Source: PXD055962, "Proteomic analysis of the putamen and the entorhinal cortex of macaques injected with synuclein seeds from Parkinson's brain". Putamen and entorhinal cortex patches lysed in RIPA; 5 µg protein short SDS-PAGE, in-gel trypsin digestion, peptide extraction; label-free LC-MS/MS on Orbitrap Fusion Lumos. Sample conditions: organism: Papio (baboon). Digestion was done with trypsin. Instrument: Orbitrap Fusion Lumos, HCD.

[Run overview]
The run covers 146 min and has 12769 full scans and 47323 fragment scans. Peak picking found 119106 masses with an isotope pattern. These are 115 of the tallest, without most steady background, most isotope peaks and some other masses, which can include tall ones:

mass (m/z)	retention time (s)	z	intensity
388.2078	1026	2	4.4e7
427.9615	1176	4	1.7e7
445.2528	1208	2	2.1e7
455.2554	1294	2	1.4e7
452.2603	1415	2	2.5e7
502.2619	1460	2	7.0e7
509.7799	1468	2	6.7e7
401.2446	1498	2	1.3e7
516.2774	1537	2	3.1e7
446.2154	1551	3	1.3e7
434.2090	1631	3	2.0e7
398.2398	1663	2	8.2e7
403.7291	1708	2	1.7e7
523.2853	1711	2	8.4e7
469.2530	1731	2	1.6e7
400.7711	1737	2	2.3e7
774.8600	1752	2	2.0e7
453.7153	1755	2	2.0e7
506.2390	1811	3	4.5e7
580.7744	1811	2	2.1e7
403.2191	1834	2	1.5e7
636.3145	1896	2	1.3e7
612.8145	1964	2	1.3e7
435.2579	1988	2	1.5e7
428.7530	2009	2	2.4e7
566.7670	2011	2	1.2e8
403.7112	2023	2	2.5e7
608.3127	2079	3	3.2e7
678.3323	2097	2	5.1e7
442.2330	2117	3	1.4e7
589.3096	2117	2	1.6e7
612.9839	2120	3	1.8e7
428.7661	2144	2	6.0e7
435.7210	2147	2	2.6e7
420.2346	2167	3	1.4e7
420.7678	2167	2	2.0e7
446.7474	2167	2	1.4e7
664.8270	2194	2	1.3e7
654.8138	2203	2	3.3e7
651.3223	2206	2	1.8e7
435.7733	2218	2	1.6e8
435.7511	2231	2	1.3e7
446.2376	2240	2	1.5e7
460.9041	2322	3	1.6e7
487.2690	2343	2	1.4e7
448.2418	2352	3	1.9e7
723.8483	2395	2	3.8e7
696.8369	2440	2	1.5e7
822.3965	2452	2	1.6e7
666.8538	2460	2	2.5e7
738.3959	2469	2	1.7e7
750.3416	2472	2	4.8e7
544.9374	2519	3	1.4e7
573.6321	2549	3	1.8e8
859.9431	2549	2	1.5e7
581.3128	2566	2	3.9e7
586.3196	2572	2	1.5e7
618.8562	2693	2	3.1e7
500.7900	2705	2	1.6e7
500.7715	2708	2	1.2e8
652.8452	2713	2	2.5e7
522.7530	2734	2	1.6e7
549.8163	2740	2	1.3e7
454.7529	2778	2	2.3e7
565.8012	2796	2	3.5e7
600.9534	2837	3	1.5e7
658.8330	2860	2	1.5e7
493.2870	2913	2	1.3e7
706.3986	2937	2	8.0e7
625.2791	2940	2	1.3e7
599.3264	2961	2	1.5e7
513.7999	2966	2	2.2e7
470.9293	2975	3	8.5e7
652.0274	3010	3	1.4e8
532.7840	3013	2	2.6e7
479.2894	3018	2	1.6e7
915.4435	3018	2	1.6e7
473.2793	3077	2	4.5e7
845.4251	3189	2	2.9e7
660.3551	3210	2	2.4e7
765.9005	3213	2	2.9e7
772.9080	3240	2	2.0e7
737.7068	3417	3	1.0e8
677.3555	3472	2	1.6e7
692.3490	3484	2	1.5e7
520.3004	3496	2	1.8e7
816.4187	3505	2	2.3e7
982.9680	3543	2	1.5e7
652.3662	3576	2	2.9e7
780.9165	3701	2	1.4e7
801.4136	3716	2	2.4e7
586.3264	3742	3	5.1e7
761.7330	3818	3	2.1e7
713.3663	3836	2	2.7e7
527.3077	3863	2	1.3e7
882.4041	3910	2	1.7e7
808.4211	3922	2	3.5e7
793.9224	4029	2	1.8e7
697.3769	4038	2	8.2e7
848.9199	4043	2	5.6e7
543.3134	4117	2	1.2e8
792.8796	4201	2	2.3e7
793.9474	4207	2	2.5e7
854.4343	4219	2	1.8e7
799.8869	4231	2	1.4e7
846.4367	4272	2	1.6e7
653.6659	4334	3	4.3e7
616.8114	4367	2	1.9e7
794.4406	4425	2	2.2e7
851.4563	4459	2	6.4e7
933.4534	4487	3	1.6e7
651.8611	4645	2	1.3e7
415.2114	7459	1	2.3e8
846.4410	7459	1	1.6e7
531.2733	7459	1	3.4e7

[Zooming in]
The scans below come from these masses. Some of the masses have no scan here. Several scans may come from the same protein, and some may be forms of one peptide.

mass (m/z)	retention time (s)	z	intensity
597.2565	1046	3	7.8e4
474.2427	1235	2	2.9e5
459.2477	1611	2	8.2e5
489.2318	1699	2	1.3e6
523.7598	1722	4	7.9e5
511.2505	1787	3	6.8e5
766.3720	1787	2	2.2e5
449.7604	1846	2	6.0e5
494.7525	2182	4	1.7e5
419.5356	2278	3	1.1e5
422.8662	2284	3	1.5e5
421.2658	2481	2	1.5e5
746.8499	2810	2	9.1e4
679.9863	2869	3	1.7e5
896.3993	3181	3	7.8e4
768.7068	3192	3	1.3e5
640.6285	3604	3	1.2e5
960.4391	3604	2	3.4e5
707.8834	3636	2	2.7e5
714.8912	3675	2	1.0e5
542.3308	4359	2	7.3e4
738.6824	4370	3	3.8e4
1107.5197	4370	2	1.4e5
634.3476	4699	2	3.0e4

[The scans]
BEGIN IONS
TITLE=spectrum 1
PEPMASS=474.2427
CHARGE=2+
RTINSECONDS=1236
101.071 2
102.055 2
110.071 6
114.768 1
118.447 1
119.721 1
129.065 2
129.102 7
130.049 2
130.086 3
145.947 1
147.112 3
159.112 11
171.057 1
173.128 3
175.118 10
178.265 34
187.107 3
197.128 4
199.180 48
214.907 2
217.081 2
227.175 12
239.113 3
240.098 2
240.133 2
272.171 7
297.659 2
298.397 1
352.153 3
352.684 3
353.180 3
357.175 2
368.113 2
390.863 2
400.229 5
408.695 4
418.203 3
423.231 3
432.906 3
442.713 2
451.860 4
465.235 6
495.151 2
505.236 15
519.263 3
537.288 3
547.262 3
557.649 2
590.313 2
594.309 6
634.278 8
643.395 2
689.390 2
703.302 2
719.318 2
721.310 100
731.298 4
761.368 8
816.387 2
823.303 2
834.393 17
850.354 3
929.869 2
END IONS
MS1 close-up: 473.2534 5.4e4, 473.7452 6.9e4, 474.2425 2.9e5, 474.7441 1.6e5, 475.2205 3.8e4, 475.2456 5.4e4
Fragment ions: 102.055 -> immonium E, 175.118 -> y1, 199.180 -> a2, 217.081 -> internal-SE, 227.175 -> b2, 352.153 -> y6-H2O++, 408.695 -> y7-H2O++, 418.203 -> y3, 465.235 -> prec-H2O++, 505.236 -> y4, 634.278 -> y5, 703.302 -> y6-H2O, 721.310 -> y6, 816.387 -> y7-H2O, 834.393 -> y7
Top candidate: LLSESNER
Est. probability: 0.99
Source protein: PTPRF interacting protein alpha 3 (PPFIA3, A0A0A0MW11, Papio anubis)

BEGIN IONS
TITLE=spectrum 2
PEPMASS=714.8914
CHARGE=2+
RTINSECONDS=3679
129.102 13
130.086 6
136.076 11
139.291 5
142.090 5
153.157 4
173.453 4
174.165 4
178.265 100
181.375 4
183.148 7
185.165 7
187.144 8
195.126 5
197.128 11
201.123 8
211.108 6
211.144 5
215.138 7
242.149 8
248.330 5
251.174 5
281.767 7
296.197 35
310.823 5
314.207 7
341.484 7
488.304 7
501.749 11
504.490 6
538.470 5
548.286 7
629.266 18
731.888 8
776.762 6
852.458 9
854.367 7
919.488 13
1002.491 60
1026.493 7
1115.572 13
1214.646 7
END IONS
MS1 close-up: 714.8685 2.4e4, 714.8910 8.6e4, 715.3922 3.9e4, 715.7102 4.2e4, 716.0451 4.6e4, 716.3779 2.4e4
Fragment ions: 129.102 -> y1-H2O, 130.086 -> y1-NH3, 187.144 -> a2, 197.128 -> b2-H2O, 215.138 -> b2, 296.197 -> b3-H2O, 314.207 -> b3, 501.749 -> y8++, 548.286 -> y4, 1002.491 -> y8, 1115.572 -> y9, 1214.646 -> y10
Top candidate: LTVLPDEIC[Propionamide]NLK
Est. probability: 0.40
Alternative assignments: another sequence or form 0.60
Source protein: Leucine-rich repeat-containing protein 57 (LRRC57, A0A096N5I0, Papio anubis), if the peptide is right

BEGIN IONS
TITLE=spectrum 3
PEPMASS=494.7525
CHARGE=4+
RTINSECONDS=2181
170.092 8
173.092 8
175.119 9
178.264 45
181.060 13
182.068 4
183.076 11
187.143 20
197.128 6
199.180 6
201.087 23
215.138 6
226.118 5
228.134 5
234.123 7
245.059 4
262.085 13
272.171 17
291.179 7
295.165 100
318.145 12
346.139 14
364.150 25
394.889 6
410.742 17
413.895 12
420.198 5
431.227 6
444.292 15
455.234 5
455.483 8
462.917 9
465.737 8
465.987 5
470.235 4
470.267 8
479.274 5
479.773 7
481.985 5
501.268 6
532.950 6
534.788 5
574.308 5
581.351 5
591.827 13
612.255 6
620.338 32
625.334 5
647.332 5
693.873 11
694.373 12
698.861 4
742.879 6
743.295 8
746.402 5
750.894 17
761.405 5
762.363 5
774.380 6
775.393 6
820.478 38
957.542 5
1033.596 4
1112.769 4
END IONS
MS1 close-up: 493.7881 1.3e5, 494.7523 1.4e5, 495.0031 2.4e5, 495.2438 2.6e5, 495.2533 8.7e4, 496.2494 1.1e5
Fragment ions: 175.119 -> y1, 245.059 -> b2-NH3, 262.085 -> b2, 291.179 -> y5++, 394.889 -> y11+++, 410.742 -> y8++, 413.895 -> y12+++, 420.198 -> internal-GPQH, 444.292 -> y4, 462.917 -> y13+++, 479.274 -> y9++, 534.788 -> y10-NH3++, 581.351 -> y5, 591.827 -> y11++, 620.338 -> y12++, 693.873 -> y13++, 694.373 -> y13++ isotope, 750.894 -> y14++, 820.478 -> y8, 957.542 -> y9
Top candidate: NM[Oxidation]TLNFGPQHPAAHGVLR
Est. probability: 0.99
Source protein: NADH dehydrogenase [ubiquinone] iron-sulfur protein 2, mitochondrial (NDUFS2, A0A096NQK6, Papio anubis)

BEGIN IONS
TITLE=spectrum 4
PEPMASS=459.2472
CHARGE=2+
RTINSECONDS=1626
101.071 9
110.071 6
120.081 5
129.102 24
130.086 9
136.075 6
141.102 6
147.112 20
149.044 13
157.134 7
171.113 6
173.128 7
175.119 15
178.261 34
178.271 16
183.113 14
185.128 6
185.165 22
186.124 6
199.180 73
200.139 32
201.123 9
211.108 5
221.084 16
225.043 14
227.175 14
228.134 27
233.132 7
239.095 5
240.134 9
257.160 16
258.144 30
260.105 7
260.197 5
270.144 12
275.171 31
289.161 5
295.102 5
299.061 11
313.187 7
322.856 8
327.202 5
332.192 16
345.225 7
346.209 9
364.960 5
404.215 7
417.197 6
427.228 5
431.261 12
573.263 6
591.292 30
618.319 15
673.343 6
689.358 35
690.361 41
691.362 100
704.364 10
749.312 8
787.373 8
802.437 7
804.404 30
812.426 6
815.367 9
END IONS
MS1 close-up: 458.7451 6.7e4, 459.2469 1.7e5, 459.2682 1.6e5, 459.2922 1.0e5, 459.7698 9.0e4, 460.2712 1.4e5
Fragment ions: 101.071 -> immonium Q, 129.102 -> y1-H2O, 130.086 -> y1-NH3, 147.112 -> y1, 200.139 -> a2, 211.108 -> b2-NH3, 228.134 -> b2, 257.160 -> y2-H2O, 258.144 -> y2-NH3, 275.171 -> y2, 327.202 -> b3, 332.192 -> y3, 431.261 -> y4, 591.292 -> y5, 690.361 -> y6, 787.373 -> y7-NH3, 804.404 -> y7
Top candidate: INVC[Carbamidomethyl]VGQK
Est. probability: 0.99
Source protein: WD repeat-containing protein 37 (WDR37, A0A2I3N2U1, Papio anubis)

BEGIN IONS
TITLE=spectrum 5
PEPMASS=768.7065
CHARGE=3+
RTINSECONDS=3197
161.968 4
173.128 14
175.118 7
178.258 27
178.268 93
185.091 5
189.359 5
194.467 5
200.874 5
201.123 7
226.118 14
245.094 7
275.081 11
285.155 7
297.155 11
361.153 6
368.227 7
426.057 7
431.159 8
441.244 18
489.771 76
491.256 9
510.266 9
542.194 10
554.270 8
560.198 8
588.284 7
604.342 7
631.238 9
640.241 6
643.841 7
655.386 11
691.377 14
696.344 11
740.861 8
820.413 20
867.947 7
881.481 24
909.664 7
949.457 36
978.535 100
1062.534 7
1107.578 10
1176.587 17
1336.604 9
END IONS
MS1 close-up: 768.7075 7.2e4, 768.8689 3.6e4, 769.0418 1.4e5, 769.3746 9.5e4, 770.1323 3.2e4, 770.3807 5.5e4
Fragment ions: 175.118 -> y1, 226.118 -> internal-AGP, 297.155 -> internal-APQ, 368.227 -> y3-NH3, 431.159 -> internal-GPM[Oxidation]E, 441.244 -> y8++, 489.771 -> y9++, 510.266 -> b6, 554.270 -> internal-PQAWA, 655.386 -> y6, 696.344 -> b7, 740.861 -> y13++, 881.481 -> y8, 978.535 -> y9, 1107.578 -> y10
Top candidate: AAAPQAWAGPM[Oxidation]EEPPQ[Deamidated]AQAPLR
Est. probability: 0.85
Alternative assignments: another sequence or form 0.15
Source protein: Drebrin (DBN1, A0A096N9V5, Papio anubis)

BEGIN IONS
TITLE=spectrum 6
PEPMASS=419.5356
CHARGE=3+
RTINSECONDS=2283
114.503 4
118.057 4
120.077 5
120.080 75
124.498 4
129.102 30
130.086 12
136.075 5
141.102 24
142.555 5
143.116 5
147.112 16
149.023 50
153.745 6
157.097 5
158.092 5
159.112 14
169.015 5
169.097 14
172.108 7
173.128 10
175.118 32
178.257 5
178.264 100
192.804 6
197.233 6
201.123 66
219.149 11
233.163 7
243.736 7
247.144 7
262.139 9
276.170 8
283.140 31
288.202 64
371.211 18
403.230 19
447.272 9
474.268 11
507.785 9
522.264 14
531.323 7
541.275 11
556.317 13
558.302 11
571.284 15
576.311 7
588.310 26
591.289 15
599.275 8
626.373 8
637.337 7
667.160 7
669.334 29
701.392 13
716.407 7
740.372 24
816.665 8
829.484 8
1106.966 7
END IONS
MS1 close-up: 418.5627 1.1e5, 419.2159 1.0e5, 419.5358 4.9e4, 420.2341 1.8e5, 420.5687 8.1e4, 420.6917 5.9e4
Fragment ions: no ion series assigned
Top candidate: unassigned

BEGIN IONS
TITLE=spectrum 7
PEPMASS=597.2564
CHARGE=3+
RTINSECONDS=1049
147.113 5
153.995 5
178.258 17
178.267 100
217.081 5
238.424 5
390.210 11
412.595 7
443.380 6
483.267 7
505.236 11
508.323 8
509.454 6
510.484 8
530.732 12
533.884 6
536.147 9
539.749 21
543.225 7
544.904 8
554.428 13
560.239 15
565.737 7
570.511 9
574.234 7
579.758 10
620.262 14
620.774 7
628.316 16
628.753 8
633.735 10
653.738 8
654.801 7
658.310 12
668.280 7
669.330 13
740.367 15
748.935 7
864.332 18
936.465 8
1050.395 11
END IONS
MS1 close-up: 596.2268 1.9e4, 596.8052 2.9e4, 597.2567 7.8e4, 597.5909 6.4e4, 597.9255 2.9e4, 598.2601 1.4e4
Fragment ions: 390.210 -> y4, 483.267 -> b5, 505.236 -> y5, 620.262 -> y6, 669.330 -> b7, 740.367 -> b8, 864.332 -> y8, 1050.395 -> y10
Top candidate: RASPAEGAGEDEDDGASR
Est. probability: 0.90
Source protein: Solute carrier family 8 member A2 (SLC8A2, A0A0A0MXD4, Papio anubis)

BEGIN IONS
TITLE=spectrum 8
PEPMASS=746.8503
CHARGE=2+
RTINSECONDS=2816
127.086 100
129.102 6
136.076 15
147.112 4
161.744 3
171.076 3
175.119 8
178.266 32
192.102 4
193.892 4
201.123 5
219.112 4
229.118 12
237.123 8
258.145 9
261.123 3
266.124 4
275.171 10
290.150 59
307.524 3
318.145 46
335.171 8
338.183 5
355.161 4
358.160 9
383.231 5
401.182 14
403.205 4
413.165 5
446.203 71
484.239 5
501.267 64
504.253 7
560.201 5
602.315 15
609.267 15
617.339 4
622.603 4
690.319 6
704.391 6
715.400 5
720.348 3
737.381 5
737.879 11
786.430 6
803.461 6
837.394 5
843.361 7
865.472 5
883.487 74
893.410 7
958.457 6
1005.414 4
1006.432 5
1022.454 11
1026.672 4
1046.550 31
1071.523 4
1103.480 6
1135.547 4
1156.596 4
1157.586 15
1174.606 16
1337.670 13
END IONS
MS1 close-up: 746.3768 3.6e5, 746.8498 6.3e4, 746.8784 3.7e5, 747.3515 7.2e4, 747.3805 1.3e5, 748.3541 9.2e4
Fragment ions: 175.119 -> y1, 201.123 -> a2, 229.118 -> b2, 358.160 -> b3, 403.205 -> y3, 504.253 -> y4, 617.339 -> y5, 690.319 -> y11++, 893.410 -> y7, 958.457 -> y8-CH4SO, 1005.414 -> y8-NH3, 1022.454 -> y8, 1135.547 -> y9
Top candidate: LDELEEM[Oxidation]LTNNR
Est. probability: 0.90
Source protein: NADH dehydrogenase [ubiquinone] iron-sulfur protein 2, mitochondrial (NDUFS2, A0A096NQK6, Papio anubis)

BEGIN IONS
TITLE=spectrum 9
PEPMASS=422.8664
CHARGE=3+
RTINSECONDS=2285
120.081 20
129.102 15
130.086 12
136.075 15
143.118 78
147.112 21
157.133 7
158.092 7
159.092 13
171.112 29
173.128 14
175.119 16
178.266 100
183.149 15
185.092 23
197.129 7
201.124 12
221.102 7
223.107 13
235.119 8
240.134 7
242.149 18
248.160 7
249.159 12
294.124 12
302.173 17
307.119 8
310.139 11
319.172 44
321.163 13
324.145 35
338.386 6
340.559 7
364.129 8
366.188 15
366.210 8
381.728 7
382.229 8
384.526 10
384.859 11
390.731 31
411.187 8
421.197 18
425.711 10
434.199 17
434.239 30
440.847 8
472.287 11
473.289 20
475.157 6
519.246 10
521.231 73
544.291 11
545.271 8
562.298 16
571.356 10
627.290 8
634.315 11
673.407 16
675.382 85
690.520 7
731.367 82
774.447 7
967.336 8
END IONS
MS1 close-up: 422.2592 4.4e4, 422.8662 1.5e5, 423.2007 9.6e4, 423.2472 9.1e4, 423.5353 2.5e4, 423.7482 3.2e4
Fragment ions: 158.092 -> y1-NH3, 159.092 -> immonium W, 175.119 -> y1, 185.092 -> a2, 319.172 -> y3, 366.188 -> y7++, 384.526 -> y10+++, 384.859 -> y10+++ isotope, 421.197 -> internal-PWH, 425.711 -> y8-H2O++, 434.199 -> y4, 519.246 -> y9-NH3++, 521.231 -> y5, 634.315 -> y6, 731.367 -> y7
Top candidate: DPWHPLSDGSR
Est. probability: 0.99
Source protein: Chronophin (PDXP, A0A096NJX4, Papio anubis)

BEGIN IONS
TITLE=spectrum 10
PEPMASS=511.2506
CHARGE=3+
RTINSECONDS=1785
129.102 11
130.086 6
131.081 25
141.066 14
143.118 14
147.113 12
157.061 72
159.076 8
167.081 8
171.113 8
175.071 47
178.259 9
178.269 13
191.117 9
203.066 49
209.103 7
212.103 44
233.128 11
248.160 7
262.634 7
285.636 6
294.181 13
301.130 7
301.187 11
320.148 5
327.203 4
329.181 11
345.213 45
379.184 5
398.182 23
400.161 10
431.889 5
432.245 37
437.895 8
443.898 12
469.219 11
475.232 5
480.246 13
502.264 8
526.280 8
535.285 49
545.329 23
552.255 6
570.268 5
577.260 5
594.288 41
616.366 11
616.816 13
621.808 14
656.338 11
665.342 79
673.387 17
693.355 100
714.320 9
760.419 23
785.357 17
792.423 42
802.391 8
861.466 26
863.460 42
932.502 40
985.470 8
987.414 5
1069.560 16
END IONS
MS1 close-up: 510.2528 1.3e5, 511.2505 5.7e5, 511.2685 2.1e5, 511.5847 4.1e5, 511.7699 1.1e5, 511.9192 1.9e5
Fragment ions: 129.102 -> y1-H2O, 130.086 -> y1-NH3, 147.113 -> y1, 175.071 -> a2, 203.066 -> b2, 209.103 -> internal-HA, 248.160 -> y2, 301.130 -> internal-YH, 327.203 -> y3-H2O, 345.213 -> y3, 398.182 -> internal-PYH, 432.245 -> y4, 443.898 -> y13+++, 469.219 -> internal-PYHA, 526.280 -> y11-H2O++, 535.285 -> y11++, 545.329 -> y5, 570.268 -> internal-PYHAT, 616.366 -> y6, 616.816 -> y12++, 656.338 -> y13-H2O++, 665.342 -> y13++, 673.387 -> y7, 760.419 -> y8, 861.466 -> y9, 932.502 -> y10, 987.414 -> b10, 1069.560 -> y11
Top candidate: SDPYHATSGALSPTK
Est. probability: 0.99
Source protein: Gap junction protein (GJA1, A0A8I5NEY0, Papio anubis)
Likely also present: GTAVVNGEFK (2+, m/z 511.27): 159.076 -> b2, 294.181 -> y2, 329.181 -> b4, 480.246 -> y4, 594.288 -> y5, 693.355 -> y6, 792.423 -> y7, 863.460 -> y8

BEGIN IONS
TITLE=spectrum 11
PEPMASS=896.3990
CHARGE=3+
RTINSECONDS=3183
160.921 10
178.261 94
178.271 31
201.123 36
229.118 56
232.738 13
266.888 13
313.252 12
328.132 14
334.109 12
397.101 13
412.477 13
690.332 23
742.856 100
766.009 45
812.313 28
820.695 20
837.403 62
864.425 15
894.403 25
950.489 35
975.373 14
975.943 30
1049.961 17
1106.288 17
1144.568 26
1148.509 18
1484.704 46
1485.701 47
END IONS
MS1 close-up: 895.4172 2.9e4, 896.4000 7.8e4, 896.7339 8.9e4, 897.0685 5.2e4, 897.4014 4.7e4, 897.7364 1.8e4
Fragment ions: 201.123 -> a2, 229.118 -> b2, 690.332 -> y5, 742.856 -> y12++, 766.009 -> y19+++, 837.403 -> y6, 894.403 -> y15++, 950.489 -> y7, 975.943 -> y16++, 1144.568 -> y9, 1148.509 -> y19++, 1484.704 -> y12, 1485.701 -> y12 isotope
Top candidate: VEYPTM[Oxidation]YSTDPENGHIFNC[Carbamidomethyl]IQR
Est. probability: 0.90
Source protein: Glutathione S-transferase 3, mitochondrial (A0A2I3M439, Papio anubis)

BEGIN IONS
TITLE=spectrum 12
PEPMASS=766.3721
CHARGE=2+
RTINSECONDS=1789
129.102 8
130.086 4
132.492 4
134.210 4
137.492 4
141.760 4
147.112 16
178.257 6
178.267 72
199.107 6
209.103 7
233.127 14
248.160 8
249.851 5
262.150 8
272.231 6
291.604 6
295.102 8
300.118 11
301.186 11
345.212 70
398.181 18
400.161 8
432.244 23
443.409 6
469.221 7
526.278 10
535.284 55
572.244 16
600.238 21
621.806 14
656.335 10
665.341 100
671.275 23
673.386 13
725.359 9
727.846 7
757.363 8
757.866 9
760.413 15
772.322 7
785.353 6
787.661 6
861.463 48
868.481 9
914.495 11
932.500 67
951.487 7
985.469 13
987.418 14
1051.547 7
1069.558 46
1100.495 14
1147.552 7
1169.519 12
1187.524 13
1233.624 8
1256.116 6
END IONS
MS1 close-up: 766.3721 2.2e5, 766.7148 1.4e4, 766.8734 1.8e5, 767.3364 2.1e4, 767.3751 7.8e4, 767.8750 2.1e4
Same neutral mass as scan 10, in a different charge state and at about the same time. The peaks in common include that scan's y4, y7, y8, y9, y10, y11, y11++ and y13++.
Fragment ions: 129.102 -> y1-H2O, 130.086 -> y1-NH3, 147.112 -> y1, 199.107 -> internal-PT, 209.103 -> internal-HA, 248.160 -> y2, 300.118 -> b3, 345.212 -> y3, 398.181 -> internal-PYH, 432.244 -> y4, 469.221 -> internal-PYHA, 526.278 -> y11-H2O++, 535.284 -> y11++, 572.244 -> a5, 600.238 -> b5, 656.335 -> y13-H2O++, 665.341 -> y13++, 671.275 -> b6, 673.386 -> y7, 757.363 -> prec-H2O++, 757.866 -> prec-H2O++ isotope, 760.413 -> y8, 772.322 -> b7, 861.463 -> y9, 914.495 -> y10-H2O, 932.500 -> y10, 987.418 -> b10, 1051.547 -> y11-H2O, 1069.558 -> y11, 1100.495 -> b11, 1169.519 -> b12-H2O, 1187.524 -> b12
Top candidate: SDPYHATSGALSPTK
Est. probability: 0.99
Source protein: Gap junction protein (GJA1, A0A8I5NEY0, Papio anubis)

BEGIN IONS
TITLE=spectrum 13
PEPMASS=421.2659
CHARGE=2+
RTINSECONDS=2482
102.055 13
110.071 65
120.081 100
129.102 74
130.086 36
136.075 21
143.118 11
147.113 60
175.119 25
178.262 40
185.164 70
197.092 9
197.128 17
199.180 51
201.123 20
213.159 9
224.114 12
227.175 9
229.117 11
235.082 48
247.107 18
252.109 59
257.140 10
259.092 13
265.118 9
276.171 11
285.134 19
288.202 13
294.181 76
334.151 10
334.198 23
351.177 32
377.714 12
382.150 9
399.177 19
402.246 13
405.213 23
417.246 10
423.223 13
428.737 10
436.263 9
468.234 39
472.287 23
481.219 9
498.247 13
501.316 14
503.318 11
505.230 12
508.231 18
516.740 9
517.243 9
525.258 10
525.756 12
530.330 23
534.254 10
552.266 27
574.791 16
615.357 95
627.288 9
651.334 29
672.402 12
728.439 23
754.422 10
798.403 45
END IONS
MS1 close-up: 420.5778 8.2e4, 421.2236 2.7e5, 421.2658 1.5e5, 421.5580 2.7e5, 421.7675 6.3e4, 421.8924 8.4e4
Fragment ions: 175.119 -> y1, 199.180 -> a2, 227.175 -> b2, 288.202 -> y2, 402.246 -> y3, 501.316 -> y4, 615.357 -> y5, 728.439 -> y6
Top candidate: LLNVNIR
Est. probability: 0.98
Source protein: Bifunctional glutamate/proline--tRNA ligase (EPRS1, A0A8I5NUE9, Papio anubis)

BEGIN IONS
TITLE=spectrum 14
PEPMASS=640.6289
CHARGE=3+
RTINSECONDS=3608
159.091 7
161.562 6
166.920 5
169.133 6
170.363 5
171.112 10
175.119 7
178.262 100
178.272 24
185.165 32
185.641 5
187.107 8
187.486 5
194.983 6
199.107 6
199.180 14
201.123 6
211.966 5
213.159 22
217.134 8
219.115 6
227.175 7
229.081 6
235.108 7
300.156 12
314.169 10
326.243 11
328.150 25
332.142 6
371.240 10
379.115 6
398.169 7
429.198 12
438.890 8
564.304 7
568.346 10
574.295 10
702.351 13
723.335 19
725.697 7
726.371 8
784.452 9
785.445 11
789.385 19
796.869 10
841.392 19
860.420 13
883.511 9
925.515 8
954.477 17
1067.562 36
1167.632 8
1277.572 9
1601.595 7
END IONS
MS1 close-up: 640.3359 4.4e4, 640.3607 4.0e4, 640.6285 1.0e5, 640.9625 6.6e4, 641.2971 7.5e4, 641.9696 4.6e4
Fragment ions: 175.119 -> y1, 229.081 -> b2, 300.156 -> a3, 328.150 -> b3, 398.169 -> internal-PAND, 574.295 -> y5, 702.351 -> y6, 723.335 -> y14++, 789.385 -> y7, 796.869 -> y15++, 860.420 -> y8, 1277.572 -> y12
Top candidate: [Acetyl]-ADVFPANDSTASQDVANR
Est. probability: 0.99
Source protein: Protein kinase C (PRKCA, A0A096NTX9, Papio anubis)
Likely also present: IVLLDSSLEYK (2+, m/z 640.36): 213.159 -> b2, 326.243 -> b3, 726.371 -> y6, 841.392 -> y7, 954.477 -> y8, 1067.562 -> y9

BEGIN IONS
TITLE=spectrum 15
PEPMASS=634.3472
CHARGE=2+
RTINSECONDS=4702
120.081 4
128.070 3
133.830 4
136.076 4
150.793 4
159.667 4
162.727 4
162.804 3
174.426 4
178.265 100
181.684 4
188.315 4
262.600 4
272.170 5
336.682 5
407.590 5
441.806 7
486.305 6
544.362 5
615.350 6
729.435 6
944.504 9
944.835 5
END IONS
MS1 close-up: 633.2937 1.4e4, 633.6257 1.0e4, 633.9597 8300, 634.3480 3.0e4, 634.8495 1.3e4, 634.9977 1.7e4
Fragment ions: 272.170 -> y2, 486.305 -> y4, 615.350 -> y5, 944.504 -> y8
Top candidate: [Gln->pyro-Glu]-QLVSELETLPR
Est. probability: 0.90
Source protein: Coiled-coil domain-containing protein 22 (CCDC22, A0A096N9W3, Papio anubis)

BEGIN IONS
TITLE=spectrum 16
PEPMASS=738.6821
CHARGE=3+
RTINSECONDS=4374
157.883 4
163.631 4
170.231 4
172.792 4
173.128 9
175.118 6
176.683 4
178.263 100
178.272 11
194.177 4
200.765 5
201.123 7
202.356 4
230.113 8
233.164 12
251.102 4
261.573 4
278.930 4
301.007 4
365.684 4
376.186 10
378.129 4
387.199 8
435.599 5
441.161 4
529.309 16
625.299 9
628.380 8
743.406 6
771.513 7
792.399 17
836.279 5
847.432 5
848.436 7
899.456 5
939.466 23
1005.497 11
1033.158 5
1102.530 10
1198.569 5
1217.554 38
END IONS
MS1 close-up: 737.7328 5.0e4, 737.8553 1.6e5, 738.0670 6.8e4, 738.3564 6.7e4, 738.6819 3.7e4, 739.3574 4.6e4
Fragment ions: 175.118 -> y1, 230.113 -> b2, 529.309 -> y5, 628.380 -> y6, 743.406 -> y7, 1005.497 -> y9
Top candidate: TQPYDVYDQVDFDVPIGSR
Est. probability: 0.90
Source protein: NADH dehydrogenase [ubiquinone] iron-sulfur protein 2, mitochondrial (NDUFS2, A0A096NQK6, Papio anubis)

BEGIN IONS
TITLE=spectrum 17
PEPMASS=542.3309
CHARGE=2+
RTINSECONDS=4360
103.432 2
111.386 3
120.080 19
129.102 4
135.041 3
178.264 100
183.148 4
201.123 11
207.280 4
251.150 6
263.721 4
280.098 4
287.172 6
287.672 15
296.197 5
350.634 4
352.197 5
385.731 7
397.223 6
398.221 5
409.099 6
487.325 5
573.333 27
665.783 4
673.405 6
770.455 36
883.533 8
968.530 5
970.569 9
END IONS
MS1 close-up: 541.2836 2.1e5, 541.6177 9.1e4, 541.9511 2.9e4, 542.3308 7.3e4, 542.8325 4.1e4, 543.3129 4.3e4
Fragment ions: 129.102 -> y1-H2O, 201.123 -> b2, 296.197 -> b3-H2O, 385.731 -> y6++, 397.223 -> internal-LPW, 487.325 -> y4, 673.405 -> y5, 770.455 -> y6, 883.533 -> y7, 970.569 -> y8
Top candidate: LSLPWLLNK
Est. probability: 0.99
Source protein: Plexin-A1 (PLXNA1, A0A8I5R683, Papio anubis)

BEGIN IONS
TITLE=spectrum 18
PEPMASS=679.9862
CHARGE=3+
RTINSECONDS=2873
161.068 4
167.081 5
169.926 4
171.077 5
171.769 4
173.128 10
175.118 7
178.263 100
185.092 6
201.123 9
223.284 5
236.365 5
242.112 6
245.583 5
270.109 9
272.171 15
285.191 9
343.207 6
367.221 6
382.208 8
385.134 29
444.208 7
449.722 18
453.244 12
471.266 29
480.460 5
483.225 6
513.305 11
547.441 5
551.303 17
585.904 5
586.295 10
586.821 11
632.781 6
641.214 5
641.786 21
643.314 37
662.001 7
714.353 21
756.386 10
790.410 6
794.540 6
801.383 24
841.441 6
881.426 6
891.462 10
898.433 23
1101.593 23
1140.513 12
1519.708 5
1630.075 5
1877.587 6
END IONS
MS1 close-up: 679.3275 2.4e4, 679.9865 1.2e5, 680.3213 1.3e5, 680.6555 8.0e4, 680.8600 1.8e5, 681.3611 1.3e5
Fragment ions: 167.081 -> internal-PS-H2O, 173.128 -> internal-LS-CO, 175.118 -> y1, 185.092 -> internal-PS, 201.123 -> internal-LS, 270.109 -> internal-GDP, 272.171 -> y2, 343.207 -> y3, 382.208 -> b5-H2O, 385.134 -> internal-DPGD, 449.722 -> y10++, 471.266 -> y5, 513.305 -> b6, 586.295 -> y6, 632.781 -> y14-H2O++, 641.786 -> y14++, 643.314 -> y7, 714.353 -> y8, 756.386 -> b9, 801.383 -> y9, 898.433 -> y10, 1140.513 -> b13
Top candidate: AAGLSLAGDPGDDPSAGDGAAPR
Est. probability: 0.99
Source protein: Chronophin (PDXP, A0A096NJX4, Papio anubis)

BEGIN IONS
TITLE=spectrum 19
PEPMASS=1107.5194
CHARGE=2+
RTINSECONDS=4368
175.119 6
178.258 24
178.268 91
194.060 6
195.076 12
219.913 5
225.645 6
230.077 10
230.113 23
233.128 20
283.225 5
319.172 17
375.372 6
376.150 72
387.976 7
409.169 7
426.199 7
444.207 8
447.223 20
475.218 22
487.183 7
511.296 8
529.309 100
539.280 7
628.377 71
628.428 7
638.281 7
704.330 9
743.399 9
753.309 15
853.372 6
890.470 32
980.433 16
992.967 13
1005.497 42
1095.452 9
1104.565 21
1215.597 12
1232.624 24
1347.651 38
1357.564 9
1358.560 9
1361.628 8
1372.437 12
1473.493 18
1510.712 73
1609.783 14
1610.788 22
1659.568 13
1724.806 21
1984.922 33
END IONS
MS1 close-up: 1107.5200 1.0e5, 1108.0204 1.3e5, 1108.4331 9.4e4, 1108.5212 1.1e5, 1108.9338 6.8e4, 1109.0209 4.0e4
The same neutral mass as scan 16, at another charge and at about the same time. Shared peaks include that scan's b2, y1, y5, y6, y7 and y9.
Fragment ions: 175.119 -> y1, 230.113 -> b2, 319.172 -> y3, 376.150 -> internal-PYD, 475.218 -> internal-PYDV, 511.296 -> y5-H2O, 529.309 -> y5, 628.377 -> y6, 638.281 -> internal-PYDVY, 704.330 -> b6, 743.399 -> y7, 753.309 -> internal-PYDVYD, 890.470 -> y8, 992.967 -> y17++, 1005.497 -> y9, 1104.565 -> y10, 1215.597 -> y11-NH3, 1232.624 -> y11, 1347.651 -> y12, 1510.712 -> y13, 1609.783 -> y14, 1610.788 -> y14 isotope, 1724.806 -> y15, 1984.922 -> y17
Top candidate: TQPYDVYDQVDFDVPIGSR
Est. probability: 0.99
Source protein: NADH dehydrogenase [ubiquinone] iron-sulfur protein 2, mitochondrial (NDUFS2, A0A096NQK6, Papio anubis)

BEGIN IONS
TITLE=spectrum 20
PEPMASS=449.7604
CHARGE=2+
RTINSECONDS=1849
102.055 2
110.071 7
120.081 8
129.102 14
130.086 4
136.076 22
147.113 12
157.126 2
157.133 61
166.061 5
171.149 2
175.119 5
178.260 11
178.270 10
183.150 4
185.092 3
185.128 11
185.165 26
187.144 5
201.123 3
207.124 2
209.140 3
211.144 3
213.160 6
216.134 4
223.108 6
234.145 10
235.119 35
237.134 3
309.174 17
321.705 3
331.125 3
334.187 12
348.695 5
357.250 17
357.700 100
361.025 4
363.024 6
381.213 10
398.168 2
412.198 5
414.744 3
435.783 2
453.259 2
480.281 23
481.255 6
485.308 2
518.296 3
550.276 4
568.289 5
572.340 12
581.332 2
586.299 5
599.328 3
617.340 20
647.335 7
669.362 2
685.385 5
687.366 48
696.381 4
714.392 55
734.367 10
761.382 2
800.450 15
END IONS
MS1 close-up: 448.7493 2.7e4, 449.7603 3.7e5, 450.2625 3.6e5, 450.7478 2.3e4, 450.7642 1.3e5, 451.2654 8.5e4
Fragment ions: 110.071 -> immonium H, 120.081 -> immonium F, 129.102 -> y1-H2O, 130.086 -> y1-NH3, 147.113 -> y1, 157.133 -> a2, 183.150 -> internal-LP-CO, 185.128 -> b2, 207.124 -> internal-PH-CO, 209.140 -> internal-HV-CO, 211.144 -> internal-LP, 216.134 -> y2-H2O, 234.145 -> y2, 235.119 -> internal-PH, 237.134 -> internal-HV, 309.174 -> y5++, 334.187 -> internal-PHV, 348.695 -> y6-H2O++, 357.700 -> y6++, 381.213 -> y3, 480.281 -> y4, 481.255 -> internal-PHVF, 568.289 -> internal-PHVFS, 599.328 -> y5-H2O, 617.340 -> y5, 696.381 -> y6-H2O, 714.392 -> y6
Top candidate: ALPHVFSK
Est. probability: 0.99
Source protein: Cytochrome b-c1 complex subunit 8 (A0A2I3M0V4, Papio anubis)
Likely also present: VLDSGAPIK (2+, m/z 450.26): 213.160 -> b2, 357.250 -> y3, 485.308 -> y5, 572.340 -> y6, 687.366 -> y7, 800.450 -> y8

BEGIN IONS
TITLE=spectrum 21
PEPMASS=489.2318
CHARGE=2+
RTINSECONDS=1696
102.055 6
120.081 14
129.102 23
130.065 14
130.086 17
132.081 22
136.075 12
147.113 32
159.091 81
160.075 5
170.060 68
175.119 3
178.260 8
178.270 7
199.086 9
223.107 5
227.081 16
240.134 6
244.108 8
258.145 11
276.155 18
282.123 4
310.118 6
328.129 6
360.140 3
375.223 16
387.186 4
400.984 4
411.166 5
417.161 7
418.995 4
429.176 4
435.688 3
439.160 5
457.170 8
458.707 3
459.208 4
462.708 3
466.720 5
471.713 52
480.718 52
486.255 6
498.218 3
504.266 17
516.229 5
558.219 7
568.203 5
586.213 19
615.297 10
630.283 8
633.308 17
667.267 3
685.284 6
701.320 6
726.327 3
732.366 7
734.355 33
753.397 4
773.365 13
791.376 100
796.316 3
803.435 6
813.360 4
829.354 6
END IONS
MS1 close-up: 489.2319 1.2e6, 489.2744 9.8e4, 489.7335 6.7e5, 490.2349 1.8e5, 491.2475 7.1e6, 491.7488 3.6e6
Fragment ions: 102.055 -> immonium E, 129.102 -> y1-H2O, 130.086 -> y1-NH3, 147.113 -> y1, 159.091 -> immonium W, 244.108 -> b2, 258.145 -> y2-H2O, 276.155 -> y2, 360.140 -> internal-TEE, 375.223 -> y3, 387.186 -> y7-H2O++, 417.161 -> internal-GTEE, 459.208 -> internal-TEEV, 480.718 -> prec-NH3++, 486.255 -> y4-H2O, 504.266 -> y4, 615.297 -> y5-H2O, 633.308 -> y5, 734.355 -> y6, 773.365 -> y7-H2O, 791.376 -> y7
Top candidate: WGTEEVEK
Est. probability: 0.99
Source protein: Cytochrome b-c1 complex subunit 8 (A0A2I3M0V4, Papio anubis)

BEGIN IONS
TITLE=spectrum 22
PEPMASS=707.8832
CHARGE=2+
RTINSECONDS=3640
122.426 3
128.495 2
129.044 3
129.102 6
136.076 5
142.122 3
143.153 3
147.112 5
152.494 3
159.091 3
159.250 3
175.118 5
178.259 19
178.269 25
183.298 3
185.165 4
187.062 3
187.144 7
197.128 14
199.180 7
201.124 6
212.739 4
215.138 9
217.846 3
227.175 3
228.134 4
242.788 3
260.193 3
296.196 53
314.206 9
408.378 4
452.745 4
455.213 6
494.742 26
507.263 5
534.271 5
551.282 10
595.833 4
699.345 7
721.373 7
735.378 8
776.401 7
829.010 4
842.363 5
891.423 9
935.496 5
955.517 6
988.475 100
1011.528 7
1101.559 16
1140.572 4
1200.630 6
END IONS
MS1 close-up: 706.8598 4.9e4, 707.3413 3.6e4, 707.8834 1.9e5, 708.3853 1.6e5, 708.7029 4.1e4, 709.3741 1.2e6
Fragment ions: 129.102 -> y1-H2O, 147.112 -> y1, 187.144 -> a2, 197.128 -> b2-H2O, 201.124 -> internal-TV, 215.138 -> b2, 228.134 -> internal-NL, 260.193 -> y2, 296.196 -> b3-H2O, 314.206 -> b3, 455.213 -> internal-LPDE, 494.742 -> y8++, 534.271 -> y4, 551.282 -> y9++, 776.401 -> y6, 891.423 -> y7, 988.475 -> y8, 1101.559 -> y9, 1200.630 -> y10
Top candidate: LTVLPDEIC[Carbamidomethyl]NLK
Est. probability: 0.99
Source protein: Leucine-rich repeat-containing protein 57 (LRRC57, A0A096N5I0, Papio anubis)

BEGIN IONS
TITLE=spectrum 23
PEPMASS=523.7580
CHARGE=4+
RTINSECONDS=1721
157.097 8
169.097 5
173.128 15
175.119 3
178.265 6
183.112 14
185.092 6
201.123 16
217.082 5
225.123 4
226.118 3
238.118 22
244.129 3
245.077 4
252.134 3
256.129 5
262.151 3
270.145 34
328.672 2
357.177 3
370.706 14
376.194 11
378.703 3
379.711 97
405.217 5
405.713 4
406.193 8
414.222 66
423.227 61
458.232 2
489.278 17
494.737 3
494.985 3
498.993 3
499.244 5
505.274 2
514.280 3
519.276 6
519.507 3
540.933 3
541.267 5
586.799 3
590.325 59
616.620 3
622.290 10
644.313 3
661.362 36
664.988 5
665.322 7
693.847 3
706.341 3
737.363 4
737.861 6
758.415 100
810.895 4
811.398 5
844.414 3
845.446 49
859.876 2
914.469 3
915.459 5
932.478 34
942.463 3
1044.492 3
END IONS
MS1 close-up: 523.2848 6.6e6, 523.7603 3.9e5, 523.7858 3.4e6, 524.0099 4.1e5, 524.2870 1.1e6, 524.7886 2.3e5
Fragment ions: 244.129 -> y2-H2O, 328.672 -> y6++, 406.193 -> y4, 458.232 -> y9++, 498.993 -> y18++++, 499.244 -> y18++++ isotope, 519.276 -> y5, 519.507 -> prec-NH3++++, 540.933 -> y15+++, 541.267 -> y15+++ isotope, 586.799 -> y11++, 622.290 -> y17+++, 644.313 -> y12++, 664.988 -> y18+++, 665.322 -> y18+++ isotope, 693.847 -> y13++, 706.341 -> b6, 737.363 -> y14++, 737.861 -> y14++ isotope, 810.895 -> y15++, 811.398 -> y15++ isotope, 844.414 -> y8, 915.459 -> y9, 1044.492 -> y10
Top candidate: VKDEFSVDKEASTHISGDK
Est. probability: 0.40
Alternative assignments: another sequence or form 0.60

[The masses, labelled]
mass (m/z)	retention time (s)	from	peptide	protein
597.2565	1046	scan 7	RASPAEGAGEDEDDGASR	SLC8A2
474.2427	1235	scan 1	LLSESNER	PPFIA3
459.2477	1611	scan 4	INVC[Carbamidomethyl]VGQK	WDR37
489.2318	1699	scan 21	WGTEEVEK	Cytochrome b-c1 complex subunit 8 (A0A2I3M0V4)
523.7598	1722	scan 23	VKDEFSVDKEASTHISGDK (only a guess)	-
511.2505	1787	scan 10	SDPYHATSGALSPTK	GJA1
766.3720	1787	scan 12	SDPYHATSGALSPTK	GJA1
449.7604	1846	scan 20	ALPHVFSK	Cytochrome b-c1 complex subunit 8 (A0A2I3M0V4)
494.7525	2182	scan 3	NM[Oxidation]TLNFGPQHPAAHGVLR	NDUFS2
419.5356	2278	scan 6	unknown	-
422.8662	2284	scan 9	DPWHPLSDGSR	PDXP
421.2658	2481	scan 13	LLNVNIR	EPRS1
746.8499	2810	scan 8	LDELEEM[Oxidation]LTNNR	NDUFS2
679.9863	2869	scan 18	AAGLSLAGDPGDDPSAGDGAAPR	PDXP
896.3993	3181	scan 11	VEYPTM[Oxidation]YSTDPENGHIFNC[Carbamidomethyl]IQR	Glutathione S-transferase 3, mitochondrial (A0A2I3M439)
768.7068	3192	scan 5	AAAPQAWAGPM[Oxidation]EEPPQ[Deamidated]AQAPLR	DBN1
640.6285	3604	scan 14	[Acetyl]-ADVFPANDSTASQDVANR	PRKCA
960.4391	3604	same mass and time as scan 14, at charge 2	[Acetyl]-ADVFPANDSTASQDVANR	PRKCA
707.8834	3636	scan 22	LTVLPDEIC[Carbamidomethyl]NLK	LRRC57
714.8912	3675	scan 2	LTVLPDEIC[Propionamide]NLK (only a guess)	LRRC57, if the peptide is right
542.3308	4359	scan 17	LSLPWLLNK	PLXNA1
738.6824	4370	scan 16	TQPYDVYDQVDFDVPIGSR	NDUFS2
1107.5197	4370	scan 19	TQPYDVYDQVDFDVPIGSR	NDUFS2
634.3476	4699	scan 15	[Gln->pyro-Glu]-QLVSELETLPR	CCDC22

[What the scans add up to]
- Scans 3, 8, 16 and 19: 3 peptides of NADH dehydrogenase [ubiquinone] iron-sulfur protein 2, mitochondrial (NDUFS2, A0A096NQK6, Papio anubis). These scans cover residues 79-96, 255-266 and 305-323 of its 463 residues.
- Scans 9 and 18: 2 peptides of Chronophin (PDXP, A0A096NJX4, Papio anubis). These scans cover residues 170-192 and 229-239 of its 346 residues.
- Scans 20 and 21: 2 peptides of Cytochrome b-c1 complex subunit 8 (A0A2I3M0V4, Papio anubis). These scans cover residues 26-33 and 62-69 of its 82 residues.